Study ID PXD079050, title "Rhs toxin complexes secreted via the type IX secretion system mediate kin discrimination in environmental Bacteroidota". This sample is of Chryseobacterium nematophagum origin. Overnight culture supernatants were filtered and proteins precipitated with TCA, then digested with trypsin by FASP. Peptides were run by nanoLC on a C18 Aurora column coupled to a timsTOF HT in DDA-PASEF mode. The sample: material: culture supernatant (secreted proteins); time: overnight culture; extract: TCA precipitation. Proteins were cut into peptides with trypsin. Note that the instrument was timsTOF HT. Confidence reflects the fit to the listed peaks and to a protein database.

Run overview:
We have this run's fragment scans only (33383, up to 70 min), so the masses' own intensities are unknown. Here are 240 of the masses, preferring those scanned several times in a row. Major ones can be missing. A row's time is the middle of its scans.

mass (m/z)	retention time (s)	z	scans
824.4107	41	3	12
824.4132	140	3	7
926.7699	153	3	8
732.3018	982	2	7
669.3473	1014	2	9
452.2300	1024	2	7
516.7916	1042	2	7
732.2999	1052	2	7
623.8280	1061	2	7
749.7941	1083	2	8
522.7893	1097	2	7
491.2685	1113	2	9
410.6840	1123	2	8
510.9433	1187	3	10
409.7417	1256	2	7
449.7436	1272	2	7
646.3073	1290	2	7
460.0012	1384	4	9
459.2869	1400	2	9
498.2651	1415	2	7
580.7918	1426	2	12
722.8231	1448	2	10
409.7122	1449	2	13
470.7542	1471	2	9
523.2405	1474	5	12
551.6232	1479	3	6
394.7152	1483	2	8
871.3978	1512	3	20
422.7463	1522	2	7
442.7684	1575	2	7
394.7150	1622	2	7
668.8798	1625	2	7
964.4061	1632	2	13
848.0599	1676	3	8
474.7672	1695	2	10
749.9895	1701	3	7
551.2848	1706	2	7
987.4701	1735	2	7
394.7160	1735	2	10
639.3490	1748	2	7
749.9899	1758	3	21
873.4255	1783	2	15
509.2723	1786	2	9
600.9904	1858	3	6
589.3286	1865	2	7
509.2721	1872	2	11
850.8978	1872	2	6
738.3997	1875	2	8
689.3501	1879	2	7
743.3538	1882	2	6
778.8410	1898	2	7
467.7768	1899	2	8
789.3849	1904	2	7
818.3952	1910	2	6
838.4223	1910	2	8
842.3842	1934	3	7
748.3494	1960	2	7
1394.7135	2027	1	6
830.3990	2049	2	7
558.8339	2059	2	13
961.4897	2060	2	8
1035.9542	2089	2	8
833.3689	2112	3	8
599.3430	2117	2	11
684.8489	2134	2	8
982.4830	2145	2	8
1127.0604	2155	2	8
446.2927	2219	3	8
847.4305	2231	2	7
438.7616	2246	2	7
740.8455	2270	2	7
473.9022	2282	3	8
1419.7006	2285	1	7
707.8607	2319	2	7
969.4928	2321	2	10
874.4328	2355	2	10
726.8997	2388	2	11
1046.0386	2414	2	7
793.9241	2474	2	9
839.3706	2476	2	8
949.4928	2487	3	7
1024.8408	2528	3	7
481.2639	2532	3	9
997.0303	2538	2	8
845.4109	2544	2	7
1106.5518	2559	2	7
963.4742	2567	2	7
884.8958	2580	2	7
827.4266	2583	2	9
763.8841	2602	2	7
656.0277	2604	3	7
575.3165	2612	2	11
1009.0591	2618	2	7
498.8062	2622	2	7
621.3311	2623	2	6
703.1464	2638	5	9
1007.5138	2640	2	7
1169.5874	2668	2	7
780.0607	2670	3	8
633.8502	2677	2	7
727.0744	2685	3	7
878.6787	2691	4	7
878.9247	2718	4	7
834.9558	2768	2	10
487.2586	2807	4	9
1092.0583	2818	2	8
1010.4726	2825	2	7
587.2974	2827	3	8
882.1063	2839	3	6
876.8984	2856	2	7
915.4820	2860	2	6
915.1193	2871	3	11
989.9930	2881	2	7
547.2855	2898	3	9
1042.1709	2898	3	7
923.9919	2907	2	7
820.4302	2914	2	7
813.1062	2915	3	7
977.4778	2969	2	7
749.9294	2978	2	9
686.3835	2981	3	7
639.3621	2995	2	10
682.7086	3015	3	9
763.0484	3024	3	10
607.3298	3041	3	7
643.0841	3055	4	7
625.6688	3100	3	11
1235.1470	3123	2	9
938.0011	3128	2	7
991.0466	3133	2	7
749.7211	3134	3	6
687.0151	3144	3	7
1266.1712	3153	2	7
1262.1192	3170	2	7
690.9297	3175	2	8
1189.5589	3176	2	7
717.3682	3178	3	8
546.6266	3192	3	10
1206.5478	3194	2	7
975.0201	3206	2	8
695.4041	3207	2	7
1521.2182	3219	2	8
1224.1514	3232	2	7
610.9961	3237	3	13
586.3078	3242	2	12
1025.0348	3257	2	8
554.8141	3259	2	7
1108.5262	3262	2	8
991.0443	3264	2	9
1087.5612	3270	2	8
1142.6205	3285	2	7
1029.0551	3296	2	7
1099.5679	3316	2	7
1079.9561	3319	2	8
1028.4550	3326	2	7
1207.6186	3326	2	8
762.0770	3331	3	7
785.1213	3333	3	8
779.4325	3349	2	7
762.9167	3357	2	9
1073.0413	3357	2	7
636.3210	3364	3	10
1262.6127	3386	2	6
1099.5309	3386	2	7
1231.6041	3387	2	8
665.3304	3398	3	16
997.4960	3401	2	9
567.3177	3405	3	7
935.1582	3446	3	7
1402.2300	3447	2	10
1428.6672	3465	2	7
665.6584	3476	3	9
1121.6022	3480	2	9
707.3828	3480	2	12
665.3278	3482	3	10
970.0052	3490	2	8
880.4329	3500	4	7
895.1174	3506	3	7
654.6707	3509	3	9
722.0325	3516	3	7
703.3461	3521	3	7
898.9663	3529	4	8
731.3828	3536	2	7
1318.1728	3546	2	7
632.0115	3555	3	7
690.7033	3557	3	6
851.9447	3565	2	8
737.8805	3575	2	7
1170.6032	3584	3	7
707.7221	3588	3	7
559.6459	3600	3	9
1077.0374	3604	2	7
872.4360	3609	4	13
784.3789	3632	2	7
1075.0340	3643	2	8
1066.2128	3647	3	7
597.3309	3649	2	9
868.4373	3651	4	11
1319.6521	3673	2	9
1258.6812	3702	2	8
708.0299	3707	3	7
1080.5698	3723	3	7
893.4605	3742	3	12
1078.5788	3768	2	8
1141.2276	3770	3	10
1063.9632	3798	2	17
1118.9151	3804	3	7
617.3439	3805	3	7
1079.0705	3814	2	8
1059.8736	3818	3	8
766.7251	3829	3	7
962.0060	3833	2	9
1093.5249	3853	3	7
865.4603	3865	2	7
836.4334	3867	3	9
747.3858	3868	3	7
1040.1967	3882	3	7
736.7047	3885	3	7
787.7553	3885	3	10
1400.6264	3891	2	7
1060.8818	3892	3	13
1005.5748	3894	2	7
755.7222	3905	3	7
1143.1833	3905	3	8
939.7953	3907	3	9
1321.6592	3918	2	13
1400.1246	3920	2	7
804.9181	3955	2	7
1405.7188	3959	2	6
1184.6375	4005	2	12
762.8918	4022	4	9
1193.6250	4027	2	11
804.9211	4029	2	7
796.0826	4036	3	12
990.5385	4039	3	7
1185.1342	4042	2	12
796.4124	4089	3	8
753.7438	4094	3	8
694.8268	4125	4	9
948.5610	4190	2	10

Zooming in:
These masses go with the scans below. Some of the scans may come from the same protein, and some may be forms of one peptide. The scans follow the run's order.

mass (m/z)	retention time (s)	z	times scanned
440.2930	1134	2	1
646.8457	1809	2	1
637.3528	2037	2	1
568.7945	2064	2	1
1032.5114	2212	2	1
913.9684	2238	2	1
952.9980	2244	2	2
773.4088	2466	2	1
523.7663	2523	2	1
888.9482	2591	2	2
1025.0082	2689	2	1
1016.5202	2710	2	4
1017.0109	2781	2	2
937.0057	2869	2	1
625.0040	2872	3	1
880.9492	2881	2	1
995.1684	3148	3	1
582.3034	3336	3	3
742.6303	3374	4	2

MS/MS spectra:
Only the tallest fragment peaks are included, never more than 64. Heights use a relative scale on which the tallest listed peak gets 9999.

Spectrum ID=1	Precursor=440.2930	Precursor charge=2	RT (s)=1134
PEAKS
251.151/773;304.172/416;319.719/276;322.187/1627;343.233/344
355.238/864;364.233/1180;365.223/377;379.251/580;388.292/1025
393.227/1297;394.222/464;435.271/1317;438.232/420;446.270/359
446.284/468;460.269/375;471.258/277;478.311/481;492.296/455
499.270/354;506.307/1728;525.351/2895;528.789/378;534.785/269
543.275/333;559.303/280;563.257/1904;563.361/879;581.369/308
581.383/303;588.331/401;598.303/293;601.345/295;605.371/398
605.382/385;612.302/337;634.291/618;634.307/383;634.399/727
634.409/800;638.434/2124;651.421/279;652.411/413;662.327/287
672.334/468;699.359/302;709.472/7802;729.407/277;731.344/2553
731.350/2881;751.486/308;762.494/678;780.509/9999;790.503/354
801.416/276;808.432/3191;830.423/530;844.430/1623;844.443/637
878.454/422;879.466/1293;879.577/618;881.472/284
Call: VAALHLKK
Est. probability: 99%
Fragment ions:
319.72,y(5) 2+
322.19,int(ALH)
355.24,b(4)
364.23,int(LHL)
388.29,y(3)
393.23,int(AALH)
435.27,int(ALHL)
492.30,b(5)
525.35,y(4)
605.38,b(6)
638.43,y(5)
709.47,y(6)
780.51,y(7)
879.58,precursor

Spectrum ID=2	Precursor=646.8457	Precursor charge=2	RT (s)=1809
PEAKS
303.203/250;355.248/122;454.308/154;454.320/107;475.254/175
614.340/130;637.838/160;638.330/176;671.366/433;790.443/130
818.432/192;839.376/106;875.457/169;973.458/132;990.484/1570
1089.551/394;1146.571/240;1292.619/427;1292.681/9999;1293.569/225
Call: RVVVC(cam)GFGDVGK
Est. probability: 99%
Fragment ions:
303.20,y(3)
355.25,b(3)
454.31,b(4)
475.25,y(5)
614.34,b(5)
637.84,precursor-H2O 2+
638.33,precursor-NH3 2+
671.37,b(6)
790.44,a(7)
818.43,b(7)
839.38,y(8)
875.46,b(8)
973.46,b(9)-NH3
990.48,b(9)
1089.55,b(10)
1146.57,b(11)
1292.68,precursor

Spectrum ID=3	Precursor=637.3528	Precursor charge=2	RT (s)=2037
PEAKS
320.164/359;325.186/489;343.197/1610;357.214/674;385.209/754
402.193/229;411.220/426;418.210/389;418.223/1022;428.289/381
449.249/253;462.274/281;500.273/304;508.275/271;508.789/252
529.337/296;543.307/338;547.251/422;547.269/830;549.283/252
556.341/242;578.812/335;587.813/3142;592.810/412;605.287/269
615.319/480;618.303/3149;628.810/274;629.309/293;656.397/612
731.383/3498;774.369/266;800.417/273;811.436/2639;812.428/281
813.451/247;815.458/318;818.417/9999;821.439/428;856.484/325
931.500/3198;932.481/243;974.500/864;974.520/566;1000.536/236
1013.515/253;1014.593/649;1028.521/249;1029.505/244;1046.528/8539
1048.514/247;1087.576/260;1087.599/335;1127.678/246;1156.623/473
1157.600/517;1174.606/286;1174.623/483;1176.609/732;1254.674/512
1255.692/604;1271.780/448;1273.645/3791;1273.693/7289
Call: VKDISLAEWGR
Est. probability: 99%
Fragment ions:
325.19,b(3)-H2O
343.20,b(3)
357.21,int(KDI)
418.22,y(3)
543.31,b(5)
547.27,y(4)
578.81,y(10)-H2O 2+
587.81,y(10) 2+
618.30,y(5)
656.40,b(6)
731.38,y(6)
800.42,y(7)-H2O
818.42,y(7)
856.48,b(8)
931.50,y(8)
1028.52,y(9)-H2O
1029.51,y(9)-NH3
1046.53,y(9)
1156.62,y(10)-H2O
1157.60,y(10)-NH3
1174.62,y(10)
1273.69,precursor

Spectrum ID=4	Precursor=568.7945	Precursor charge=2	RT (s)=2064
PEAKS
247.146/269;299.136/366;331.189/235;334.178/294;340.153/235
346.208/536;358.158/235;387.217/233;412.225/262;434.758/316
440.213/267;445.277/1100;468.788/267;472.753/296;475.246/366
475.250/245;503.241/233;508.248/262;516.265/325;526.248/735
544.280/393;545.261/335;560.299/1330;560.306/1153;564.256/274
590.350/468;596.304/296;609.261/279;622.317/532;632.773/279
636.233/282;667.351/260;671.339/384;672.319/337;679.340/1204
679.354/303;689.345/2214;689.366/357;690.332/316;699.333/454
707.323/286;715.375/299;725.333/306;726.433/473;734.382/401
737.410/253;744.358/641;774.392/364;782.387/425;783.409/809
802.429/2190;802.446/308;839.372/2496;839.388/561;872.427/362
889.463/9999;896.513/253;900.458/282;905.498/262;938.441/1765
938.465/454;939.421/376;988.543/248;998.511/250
Call: VVVC(cam)GFGDVGK
Est. probability: 90%
Fragment ions:
475.25,y(5)
622.32,y(6)
679.34,y(7)
839.37,y(8)
938.44,y(9)

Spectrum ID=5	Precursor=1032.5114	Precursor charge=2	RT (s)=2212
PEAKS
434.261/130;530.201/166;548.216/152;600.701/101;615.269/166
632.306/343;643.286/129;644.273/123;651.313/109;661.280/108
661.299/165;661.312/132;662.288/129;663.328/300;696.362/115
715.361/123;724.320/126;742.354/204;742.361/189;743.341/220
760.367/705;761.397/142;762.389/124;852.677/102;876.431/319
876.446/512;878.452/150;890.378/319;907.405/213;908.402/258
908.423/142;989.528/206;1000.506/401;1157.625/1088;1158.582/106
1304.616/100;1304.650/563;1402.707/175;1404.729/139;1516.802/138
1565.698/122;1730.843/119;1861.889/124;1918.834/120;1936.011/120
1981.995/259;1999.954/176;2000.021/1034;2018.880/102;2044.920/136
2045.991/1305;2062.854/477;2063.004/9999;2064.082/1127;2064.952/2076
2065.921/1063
Call: M(ox)QNGTLVM(ox)PAINVNDSVTK
Est. probability: 99%
Fragment ions:
434.26,y(4)
530.20,b(5)-H2O
548.22,b(5)
643.29,b(6)-H2O
644.27,b(6)-NH3
661.30,b(6)
663.33,y(6)
742.35,b(7)-H2O
743.34,b(7)-NH3
760.37,b(7)
762.39,y(7)
876.45,y(8)
890.38,b(8)-NH3
907.41,b(8)
989.53,y(9)
1000.51,precursor-CH4SO 2+
1157.63,y(11)
1304.65,y(12)
1516.80,y(14)

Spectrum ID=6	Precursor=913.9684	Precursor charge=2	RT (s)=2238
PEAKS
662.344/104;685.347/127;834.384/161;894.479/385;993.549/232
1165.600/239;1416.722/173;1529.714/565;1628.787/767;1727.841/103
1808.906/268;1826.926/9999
Against scan 4, this peptide measures about 690.35 Da heavier. Moved by the same mass: that scan's y(5) to 1165.60 (y(12) here), y(8) to 1529.71 (y(15) here), y(9) to 1628.79 (y(16) here).
Call: VVVC(cam)GFGDVGKGTAASFR
Est. probability: 90%
Fragment ions:
685.35,y(14) 2+
834.38,b(8)
894.48,y(9)
993.55,y(10)
1165.60,y(12)
1529.71,y(15)
1628.79,y(16)
1727.84,y(17)
1826.93,precursor

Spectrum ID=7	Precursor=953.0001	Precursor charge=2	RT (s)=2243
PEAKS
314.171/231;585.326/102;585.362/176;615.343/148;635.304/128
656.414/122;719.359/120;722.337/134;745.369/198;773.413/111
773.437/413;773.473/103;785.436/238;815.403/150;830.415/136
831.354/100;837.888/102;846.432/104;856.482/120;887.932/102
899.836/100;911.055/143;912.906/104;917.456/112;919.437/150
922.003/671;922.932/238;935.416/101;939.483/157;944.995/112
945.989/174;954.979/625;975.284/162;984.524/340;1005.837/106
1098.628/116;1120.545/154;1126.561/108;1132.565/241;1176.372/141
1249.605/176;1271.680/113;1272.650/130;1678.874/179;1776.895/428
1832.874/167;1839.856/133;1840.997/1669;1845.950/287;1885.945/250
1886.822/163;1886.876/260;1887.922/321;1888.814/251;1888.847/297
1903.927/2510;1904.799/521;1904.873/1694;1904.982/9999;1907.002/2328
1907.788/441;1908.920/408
Call: KEITLAEAEM(ox)PGLM(ox)AIR
Est. probability: 90%
Fragment ions:
585.36,b(5)
635.30,b(12)-NH3 2+
773.44,y(7)
785.44,b(7)
856.48,b(8)
1120.55,y(10)
1132.57,b(10)
1249.61,y(11)
1776.90,y(16)
1904.98,precursor

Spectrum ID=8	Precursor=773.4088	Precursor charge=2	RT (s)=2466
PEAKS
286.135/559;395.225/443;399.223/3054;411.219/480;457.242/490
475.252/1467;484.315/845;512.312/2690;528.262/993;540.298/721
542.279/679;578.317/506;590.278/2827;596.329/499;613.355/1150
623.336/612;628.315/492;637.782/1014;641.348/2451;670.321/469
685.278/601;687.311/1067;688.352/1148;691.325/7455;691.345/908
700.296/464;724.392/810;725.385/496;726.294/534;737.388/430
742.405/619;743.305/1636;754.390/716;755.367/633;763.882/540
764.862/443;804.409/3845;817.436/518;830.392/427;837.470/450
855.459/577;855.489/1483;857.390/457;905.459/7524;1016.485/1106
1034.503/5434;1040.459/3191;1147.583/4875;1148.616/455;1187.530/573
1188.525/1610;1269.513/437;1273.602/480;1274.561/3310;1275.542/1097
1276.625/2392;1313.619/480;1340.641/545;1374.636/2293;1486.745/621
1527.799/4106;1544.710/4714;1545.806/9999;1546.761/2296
Call: LGVELETLTDEQAK
Est. probability: 99%
Fragment ions:
399.22,b(4)
457.24,y(4)-H2O
475.25,y(4)
484.32,a(5)
512.31,b(5)
590.28,y(5)
613.36,a(6)
623.34,b(6)-H2O
641.35,b(6)
688.35,y(12) 2+
691.33,y(6)
724.39,b(7)-H2O
742.41,b(7)
804.41,y(7)
837.47,b(8)-H2O
855.49,b(8)
905.46,y(8)
1016.49,y(9)-H2O
1034.50,y(9)
1147.58,y(10)
1276.63,y(11)
1545.81,precursor

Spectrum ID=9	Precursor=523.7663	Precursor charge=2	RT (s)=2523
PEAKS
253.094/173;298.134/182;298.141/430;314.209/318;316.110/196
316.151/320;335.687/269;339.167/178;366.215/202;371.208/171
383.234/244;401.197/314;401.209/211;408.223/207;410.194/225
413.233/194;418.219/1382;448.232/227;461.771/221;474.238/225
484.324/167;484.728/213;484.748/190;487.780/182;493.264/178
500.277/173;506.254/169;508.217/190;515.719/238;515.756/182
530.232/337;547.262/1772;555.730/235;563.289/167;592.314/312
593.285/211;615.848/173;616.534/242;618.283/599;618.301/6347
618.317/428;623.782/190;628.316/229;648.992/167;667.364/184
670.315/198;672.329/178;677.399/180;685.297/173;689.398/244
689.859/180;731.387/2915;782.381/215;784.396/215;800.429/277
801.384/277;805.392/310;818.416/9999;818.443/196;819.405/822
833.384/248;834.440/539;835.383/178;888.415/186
Relative to scan 3, the neutral mass is about 227.17 Da lighter. Shared peaks include scan 3's y(3), y(4), y(5), y(6) and y(7).
Call: DISLAEWGR
Est. probability: 99%
Fragment ions:
298.14,b(3)-H2O
314.21,int(ISL)
316.15,b(3)
401.20,y(3)-NH3
418.22,y(3)
500.28,b(5)
530.23,y(4)-NH3
547.26,y(4)
618.30,y(5)
731.39,y(6)
801.38,y(7)-NH3
818.42,y(7)

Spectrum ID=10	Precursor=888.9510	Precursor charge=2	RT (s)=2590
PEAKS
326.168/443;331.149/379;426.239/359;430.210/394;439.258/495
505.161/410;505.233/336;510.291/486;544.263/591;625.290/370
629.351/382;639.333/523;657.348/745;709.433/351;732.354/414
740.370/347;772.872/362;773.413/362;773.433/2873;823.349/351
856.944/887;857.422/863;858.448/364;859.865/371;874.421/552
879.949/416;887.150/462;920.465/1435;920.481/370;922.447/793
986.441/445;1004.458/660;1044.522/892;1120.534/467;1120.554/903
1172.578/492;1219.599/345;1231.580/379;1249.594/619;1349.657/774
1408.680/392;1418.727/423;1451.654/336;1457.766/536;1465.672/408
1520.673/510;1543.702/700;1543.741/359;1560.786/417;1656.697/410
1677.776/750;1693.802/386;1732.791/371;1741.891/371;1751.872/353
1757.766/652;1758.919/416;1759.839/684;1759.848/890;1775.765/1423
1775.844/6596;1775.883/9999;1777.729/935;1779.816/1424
Relative to scan 7, the neutral mass is about 128.10 Da lighter. Recurring here: scan 7's y(7), y(10) and y(11). Shifted by that mass: that scan's b(7) to 657.35 (b(6) here), b(10) to 1004.46 (b(9) here).
Call: EITLAEAEM(ox)PGLM(ox)AIR
Est. probability: 90%
Fragment ions:
326.17,b(3)-H2O
439.26,b(4)-H2O
510.29,b(5)-H2O
625.29,y(11) 2+
629.35,a(6)
639.33,b(6)-H2O
657.35,b(6)
709.43,y(7)-CH4SO
773.43,y(7)
856.94,precursor-CH4SO 2+
857.42,b(8)
879.95,precursor-H2O 2+
920.47,y(8)
986.44,b(9)-H2O
1004.46,b(9)
1120.55,y(10)
1231.58,y(11)-H2O
1249.59,y(11)

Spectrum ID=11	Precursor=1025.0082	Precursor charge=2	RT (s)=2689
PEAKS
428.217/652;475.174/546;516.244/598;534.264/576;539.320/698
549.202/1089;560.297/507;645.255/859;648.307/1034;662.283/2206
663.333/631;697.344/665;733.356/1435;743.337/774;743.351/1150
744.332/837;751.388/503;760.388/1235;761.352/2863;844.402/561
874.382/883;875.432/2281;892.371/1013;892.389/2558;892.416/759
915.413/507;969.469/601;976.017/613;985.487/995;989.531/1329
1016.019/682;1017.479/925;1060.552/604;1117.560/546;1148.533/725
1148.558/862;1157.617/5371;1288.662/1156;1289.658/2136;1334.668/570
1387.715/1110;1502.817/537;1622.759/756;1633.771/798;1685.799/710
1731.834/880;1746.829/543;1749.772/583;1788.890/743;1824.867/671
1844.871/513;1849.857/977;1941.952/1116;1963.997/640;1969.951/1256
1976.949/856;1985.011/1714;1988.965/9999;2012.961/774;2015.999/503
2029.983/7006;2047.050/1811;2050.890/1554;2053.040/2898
Compared with scan 5, the neutral mass is about 15.01 Da lighter. The peaks in common include scan 5's y(6), y(9) and y(11). Moved by the same mass: scan 5's b(8) to 892.39.
Call: M(ox)QN(deam)GTLVMPAINVNDSVTK
Est. probability: 65%
Could also be: M(ox)Q(deam)NGTLVMPAINVNDSVTK, 25%
Same sequence; the site is what is uncertain.
Fragment ions, assuming the first:
549.20,b(5)
645.26,b(6)-NH3
662.28,b(6)
663.33,y(6)
733.36,a(7)
743.34,b(7)-H2O
744.33,b(7)-NH3
761.35,b(7)
874.38,b(8)-H2O
892.39,b(8)
989.53,y(9)
1157.62,y(11)
1288.66,y(12)
1387.72,y(13)

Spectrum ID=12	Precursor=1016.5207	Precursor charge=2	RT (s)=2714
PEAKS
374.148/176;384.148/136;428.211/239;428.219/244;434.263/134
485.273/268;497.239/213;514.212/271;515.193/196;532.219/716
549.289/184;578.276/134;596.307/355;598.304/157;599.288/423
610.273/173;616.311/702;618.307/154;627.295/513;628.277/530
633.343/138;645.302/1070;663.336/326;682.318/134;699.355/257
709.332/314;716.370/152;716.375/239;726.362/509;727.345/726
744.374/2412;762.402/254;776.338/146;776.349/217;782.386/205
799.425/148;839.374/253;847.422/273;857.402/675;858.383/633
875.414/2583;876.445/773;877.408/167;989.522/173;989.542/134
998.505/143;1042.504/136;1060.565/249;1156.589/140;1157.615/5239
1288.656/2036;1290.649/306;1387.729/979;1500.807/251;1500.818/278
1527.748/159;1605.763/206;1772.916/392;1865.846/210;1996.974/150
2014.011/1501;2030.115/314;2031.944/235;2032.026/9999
Against scan 5, this peptide measures about 31.98 Da lighter. Recurring here: that scan's y(4), y(6), y(7), y(8), y(9) and y(11). Moved by the same mass: that scan's b(8) to 875.41.
Call: MQNGTLVMPAINVNDSVTK
Est. probability: 98%
Fragment ions:
374.15,b(3)
434.26,y(4)
514.21,b(5)-H2O
515.19,b(5)-NH3
532.22,b(5)
549.29,y(5)
627.30,b(6)-H2O
628.28,b(6)-NH3
645.30,b(6)
663.34,y(6)
716.38,a(7)
726.36,b(7)-H2O
727.35,b(7)-NH3
744.37,b(7)
762.40,y(7)
847.42,a(8)
857.40,b(8)-H2O
858.38,b(8)-NH3
875.41,b(8)
876.45,y(8)
989.52,y(9)
1060.57,y(10)
1156.59,b(11)
1157.62,y(11)
1288.66,y(12)
1387.73,y(13)
1500.81,y(14)
1772.92,y(17)
2032.03,precursor

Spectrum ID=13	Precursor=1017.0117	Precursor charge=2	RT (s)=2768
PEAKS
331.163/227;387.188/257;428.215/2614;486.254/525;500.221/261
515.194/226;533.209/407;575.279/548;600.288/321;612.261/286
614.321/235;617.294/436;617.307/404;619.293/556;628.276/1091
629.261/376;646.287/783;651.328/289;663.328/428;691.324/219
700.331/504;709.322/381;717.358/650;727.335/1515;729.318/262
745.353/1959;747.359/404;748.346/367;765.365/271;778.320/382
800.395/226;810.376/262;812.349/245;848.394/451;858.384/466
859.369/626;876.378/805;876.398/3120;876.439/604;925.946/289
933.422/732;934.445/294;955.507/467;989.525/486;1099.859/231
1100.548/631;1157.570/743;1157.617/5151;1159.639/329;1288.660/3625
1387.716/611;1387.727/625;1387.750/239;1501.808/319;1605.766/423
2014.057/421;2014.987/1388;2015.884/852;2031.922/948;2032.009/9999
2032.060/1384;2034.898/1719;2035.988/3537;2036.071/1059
Relative to scan 12, the neutral mass is about 0.98 Da heavier. The peaks in common include scan 12's y(6), y(8), y(9), y(11), y(12) and y(13). Moved by the same mass: scan 12's b(5) to 533.21, b(6) to 646.29, b(7) to 745.35, b(8) to 876.40, b(11) to 1157.57.
Call: MQN(deam)GTLVMPAINVNDSVTK
Est. probability: 50%
Could also be: MQ(deam)NGTLVMPAINVNDSVTK, 35%; something else, 15%
Same sequence; the site is what is uncertain.
Fragment ions, assuming the first:
387.19,int(N(deam)GTL)
515.19,b(5)-H2O
533.21,b(5)
628.28,b(6)-H2O
629.26,b(6)-NH3
646.29,b(6)
663.33,y(6)
717.36,a(7)
727.34,b(7)-H2O
745.35,b(7)
858.38,b(8)-H2O
859.37,b(8)-NH3
876.40,b(8)
876.44,y(8)
989.53,y(9)
1157.57,b(11)
1157.62,y(11)
1288.66,y(12)
1387.73,y(13)

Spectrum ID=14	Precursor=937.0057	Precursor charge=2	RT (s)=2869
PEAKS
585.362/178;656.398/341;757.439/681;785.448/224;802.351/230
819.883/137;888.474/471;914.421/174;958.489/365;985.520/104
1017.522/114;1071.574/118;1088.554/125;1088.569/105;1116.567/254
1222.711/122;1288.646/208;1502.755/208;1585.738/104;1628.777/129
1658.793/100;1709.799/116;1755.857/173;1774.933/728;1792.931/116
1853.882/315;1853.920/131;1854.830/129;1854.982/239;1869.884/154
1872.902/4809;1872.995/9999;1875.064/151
Relative to scan 7, the neutral mass is about 31.99 Da lighter. Shared peaks include scan 7's b(5) and b(7). Shifted by that mass: that scan's y(10) to 1088.55.
Call: KEITLAEAEMPGLMAIR
Est. probability: 90%
Fragment ions:
585.36,b(5)
656.40,b(6)
757.44,y(7)
785.45,b(7)
888.47,y(8)
985.52,b(9)
1017.52,y(9)
1088.55,y(10)
1088.57,a(10)
1116.57,b(10)
1288.65,y(12)
1502.76,y(14)
1873.00,precursor

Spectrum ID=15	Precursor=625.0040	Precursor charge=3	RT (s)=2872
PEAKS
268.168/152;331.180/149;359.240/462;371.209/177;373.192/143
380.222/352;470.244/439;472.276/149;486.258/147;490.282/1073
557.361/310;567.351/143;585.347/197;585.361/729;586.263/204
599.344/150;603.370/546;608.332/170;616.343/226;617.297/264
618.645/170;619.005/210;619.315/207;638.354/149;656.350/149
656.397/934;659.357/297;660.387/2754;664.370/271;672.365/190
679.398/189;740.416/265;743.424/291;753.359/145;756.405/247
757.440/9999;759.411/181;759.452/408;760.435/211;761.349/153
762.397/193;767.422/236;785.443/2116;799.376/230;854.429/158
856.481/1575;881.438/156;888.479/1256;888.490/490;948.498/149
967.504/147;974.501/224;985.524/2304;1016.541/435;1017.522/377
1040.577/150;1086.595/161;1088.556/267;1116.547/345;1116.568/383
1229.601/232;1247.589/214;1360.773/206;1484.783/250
Same neutral mass as scan 14, in a different charge state and at about the same time. Shared peaks include that scan's b(6), b(7), b(9), b(10), y(7), y(8), y(9) and y(10).
Call: KEITLAEAEMPGLMAIR
Est. probability: 99%
Fragment ions:
268.17,int(PGL)
359.24,y(3)
373.19,int(GLMA)
470.24,int(PGLMA)
472.28,b(4)
490.28,y(4)
567.35,b(5)-H2O
585.36,b(5)
603.37,y(5)
619.01,precursor-H2O 3+
656.40,b(6)
660.39,y(6)
740.42,y(7)-NH3
757.44,y(7)
767.42,b(7)-H2O
785.44,b(7)
856.48,b(8)
888.48,y(8)
967.50,b(9)-H2O
985.52,b(9)
1017.52,y(9)
1088.56,y(10)
1116.57,b(10)
1484.78,y(14)-H2O

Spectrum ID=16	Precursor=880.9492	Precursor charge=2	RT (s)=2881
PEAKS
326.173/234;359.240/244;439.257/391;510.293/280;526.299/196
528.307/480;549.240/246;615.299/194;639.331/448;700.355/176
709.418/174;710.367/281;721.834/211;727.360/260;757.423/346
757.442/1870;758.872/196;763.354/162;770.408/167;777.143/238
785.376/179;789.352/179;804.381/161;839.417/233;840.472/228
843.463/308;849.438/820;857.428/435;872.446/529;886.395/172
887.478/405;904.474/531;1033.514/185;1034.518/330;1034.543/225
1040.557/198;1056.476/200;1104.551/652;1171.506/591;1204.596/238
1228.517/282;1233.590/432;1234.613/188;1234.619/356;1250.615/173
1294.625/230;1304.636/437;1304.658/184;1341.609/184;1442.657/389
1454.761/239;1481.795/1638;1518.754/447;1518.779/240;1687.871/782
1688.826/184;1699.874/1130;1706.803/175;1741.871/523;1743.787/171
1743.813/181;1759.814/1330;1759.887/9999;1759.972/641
Compared with scan 10, this peptide measures about 16.00 Da lighter. Shared peaks include scan 10's b(8). Moved by the same mass: scan 10's y(7) to 757.44, y(8) to 904.47, y(10) to 1104.55, y(11) to 1233.59.
Call: EITLAEAEM(ox)PGLMAIR
Est. probability: 99%
Fragment ions:
326.17,b(3)-H2O
359.24,y(3)
439.26,b(4)-H2O
510.29,b(5)-H2O
528.31,b(5)
639.33,b(6)-H2O
700.36,y(13)-H2O 2+
710.37,b(7)-H2O
757.44,y(7)
839.42,b(8)-H2O
840.47,y(8)-CH4SO
857.43,b(8)
872.45,precursor-NH3 2+
904.47,y(8)
1033.51,y(9)
1040.56,y(10)-CH4SO
1104.55,y(10)
1233.59,y(11)
1304.64,y(12)
1454.76,y(14)-CH4SO
1518.75,y(14)

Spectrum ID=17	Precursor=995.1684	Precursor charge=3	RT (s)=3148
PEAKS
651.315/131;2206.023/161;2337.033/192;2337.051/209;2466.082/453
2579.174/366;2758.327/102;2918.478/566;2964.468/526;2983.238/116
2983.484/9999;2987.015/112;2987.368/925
Call: KPLNM(ox)ILDDGGDLTNMVFDKYPELTK
Est. probability: 30%
Could also be: KPLNMILDDGGDLTNM(ox)VFDKYPELTK, 30%; something else, 40%
Same sequence; the site is what is uncertain.
Fragment ions, assuming the first:
2758.33,y(24)
2983.48,precursor

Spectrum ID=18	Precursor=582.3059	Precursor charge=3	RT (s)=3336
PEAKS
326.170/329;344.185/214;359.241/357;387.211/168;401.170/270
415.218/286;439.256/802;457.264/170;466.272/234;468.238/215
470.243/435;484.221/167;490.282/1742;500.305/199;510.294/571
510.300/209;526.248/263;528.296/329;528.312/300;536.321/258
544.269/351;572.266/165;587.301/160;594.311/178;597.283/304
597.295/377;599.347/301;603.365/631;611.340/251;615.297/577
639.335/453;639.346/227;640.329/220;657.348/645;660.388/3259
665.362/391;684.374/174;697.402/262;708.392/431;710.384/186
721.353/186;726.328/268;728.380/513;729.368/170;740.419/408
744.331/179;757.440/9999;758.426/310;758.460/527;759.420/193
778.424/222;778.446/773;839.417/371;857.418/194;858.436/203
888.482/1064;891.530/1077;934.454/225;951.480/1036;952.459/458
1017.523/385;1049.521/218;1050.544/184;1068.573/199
Against scan 16, this peptide measures about 15.99 Da lighter. The peaks in common include that scan's b(8), y(3) and y(7). Shifted by that mass: that scan's y(8) to 888.48, y(9) to 1017.52.
Call: EITLAEAEMPGLMAIR
Est. probability: 99%
Fragment ions:
326.17,b(3)-H2O
344.19,b(3)
359.24,y(3)
401.17,int(AEAE)
415.22,int(TLAE)
439.26,b(4)-H2O
457.26,b(4)
470.24,int(PGLMA)
490.28,y(4)
510.29,b(5)-H2O
603.37,y(5)
639.34,b(6)-H2O
657.35,b(6)
660.39,y(6)
728.38,b(7)
740.42,y(7)-NH3
757.44,y(7)
839.42,b(8)-H2O
857.42,b(8)
888.48,y(8)
1017.52,y(9)
Probably mixed in: C(cam)ILLEVVYR, 2+, precursor 582.82. Ions: y(4) 536.32, y(5) 665.36, y(6) 778.45, y(7) 891.53

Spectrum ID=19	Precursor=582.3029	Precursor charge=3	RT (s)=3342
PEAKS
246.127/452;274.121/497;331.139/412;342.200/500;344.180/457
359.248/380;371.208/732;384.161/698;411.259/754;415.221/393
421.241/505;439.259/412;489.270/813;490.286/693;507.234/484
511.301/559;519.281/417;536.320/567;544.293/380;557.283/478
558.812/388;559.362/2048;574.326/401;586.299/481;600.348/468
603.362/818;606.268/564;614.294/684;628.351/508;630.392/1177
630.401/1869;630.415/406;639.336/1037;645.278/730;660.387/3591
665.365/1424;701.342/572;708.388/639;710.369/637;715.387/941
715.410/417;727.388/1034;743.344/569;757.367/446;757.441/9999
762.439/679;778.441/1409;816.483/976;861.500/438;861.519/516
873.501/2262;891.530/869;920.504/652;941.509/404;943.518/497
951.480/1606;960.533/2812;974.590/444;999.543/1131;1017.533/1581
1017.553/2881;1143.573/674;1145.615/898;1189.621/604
Same precursor as scan 18 and at about the same time. The peaks in common include that scan's b(3), y(4), y(5), y(6), y(7) and y(9).
Call: EITLAEAEMPGLMAIR
Est. probability: 90%
Fragment ions:
344.18,b(3)
415.22,int(TLAE)
439.26,b(4)-H2O
490.29,y(4)
603.36,y(5)
639.34,b(6)-H2O
660.39,y(6)
710.37,b(7)-H2O
757.44,y(7)
1017.53,y(9)
Probably mixed in: FGSGWAWLIK, 2+, precursor 582.81. Ions: y(4) 559.36, b(6) 606.27, y(5) 630.40, y(6) 816.48, y(7) 873.50, y(8) 960.53, y(9) 1017.55

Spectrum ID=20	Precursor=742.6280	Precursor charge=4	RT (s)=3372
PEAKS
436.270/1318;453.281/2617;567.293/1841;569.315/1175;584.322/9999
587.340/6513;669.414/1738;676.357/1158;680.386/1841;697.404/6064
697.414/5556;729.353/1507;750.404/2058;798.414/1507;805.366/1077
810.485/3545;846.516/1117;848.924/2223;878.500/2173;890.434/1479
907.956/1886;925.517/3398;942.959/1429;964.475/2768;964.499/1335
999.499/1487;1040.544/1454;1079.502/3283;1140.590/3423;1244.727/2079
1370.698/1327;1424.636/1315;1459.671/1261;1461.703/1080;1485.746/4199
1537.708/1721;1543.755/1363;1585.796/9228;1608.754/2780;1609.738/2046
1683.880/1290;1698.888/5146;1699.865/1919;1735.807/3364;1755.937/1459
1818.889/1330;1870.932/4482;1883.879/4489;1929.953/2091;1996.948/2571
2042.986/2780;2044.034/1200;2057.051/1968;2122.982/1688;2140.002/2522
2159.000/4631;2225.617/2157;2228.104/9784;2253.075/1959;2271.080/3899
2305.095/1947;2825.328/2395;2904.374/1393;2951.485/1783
Call: KPLNMILDDGGDLTNMVFDKYPELTK
Est. probability: 99%
Fragment ions:
453.28,b(4)
567.29,b(5)-NH3
569.32,int(PLNMI)
584.32,b(5)
587.34,y(5)
669.41,a(6)
680.39,b(6)-NH3
697.40,b(6)
750.40,y(6)
810.49,b(7)
878.50,y(7)
925.52,b(8)
964.48,y(17) 2+
1040.54,b(9)
1079.50,y(19) 2+
1140.59,y(9)
1370.70,y(11)
1585.80,y(13)
1698.89,y(14)
1870.93,y(16)
2042.99,y(18)
2140.00,y(19)-H2O
2253.08,y(20)-H2O
2271.08,y(20)

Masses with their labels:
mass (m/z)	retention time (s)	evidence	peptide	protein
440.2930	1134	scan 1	VAALHLKK	ahcY
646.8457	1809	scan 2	RVVVC(cam)GFGDVGK	ahcY
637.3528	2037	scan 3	VKDISLAEWGR	ahcY
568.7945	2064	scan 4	VVVC(cam)GFGDVGK	ahcY
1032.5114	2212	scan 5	M(ox)QNGTLVM(ox)PAINVNDSVTK	ahcY
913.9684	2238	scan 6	VVVC(cam)GFGDVGKGTAASFR	ahcY
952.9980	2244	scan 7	KEITLAEAEM(ox)PGLM(ox)AIR	ahcY
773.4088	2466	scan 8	LGVELETLTDEQAK	ahcY
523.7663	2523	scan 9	DISLAEWGR	ahcY
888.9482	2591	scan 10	EITLAEAEM(ox)PGLM(ox)AIR	ahcY
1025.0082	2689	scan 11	M(ox)QN(deam)GTLVMPAINVNDSVTK (site uncertain)	ahcY
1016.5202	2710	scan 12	MQNGTLVMPAINVNDSVTK	ahcY
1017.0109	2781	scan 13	MQN(deam)GTLVMPAINVNDSVTK (site uncertain)	ahcY
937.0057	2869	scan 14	KEITLAEAEMPGLMAIR	ahcY
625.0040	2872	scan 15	KEITLAEAEMPGLMAIR	ahcY
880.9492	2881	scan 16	EITLAEAEM(ox)PGLMAIR	ahcY
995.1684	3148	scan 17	KPLNM(ox)ILDDGGDLTNMVFDKYPELTK (only a guess)	ahcY, if the peptide is right
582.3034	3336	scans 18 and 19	EITLAEAEMPGLMAIR	ahcY
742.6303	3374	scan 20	KPLNMILDDGGDLTNMVFDKYPELTK	ahcY

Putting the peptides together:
- Scans 1, 2, 3, 4, 5, 6, 7, 8, 9, 10, 11, 12, 13, 14, 15, 16, 18, 19 and 20: 11 peptides of Adenosylhomocysteinase (ahcY, A0A3M7TG64). These scans cover residues 12-39, 128-153, 173-191, 220-238 and 399-420 of its 437 residues. Scan 17 may belong here too.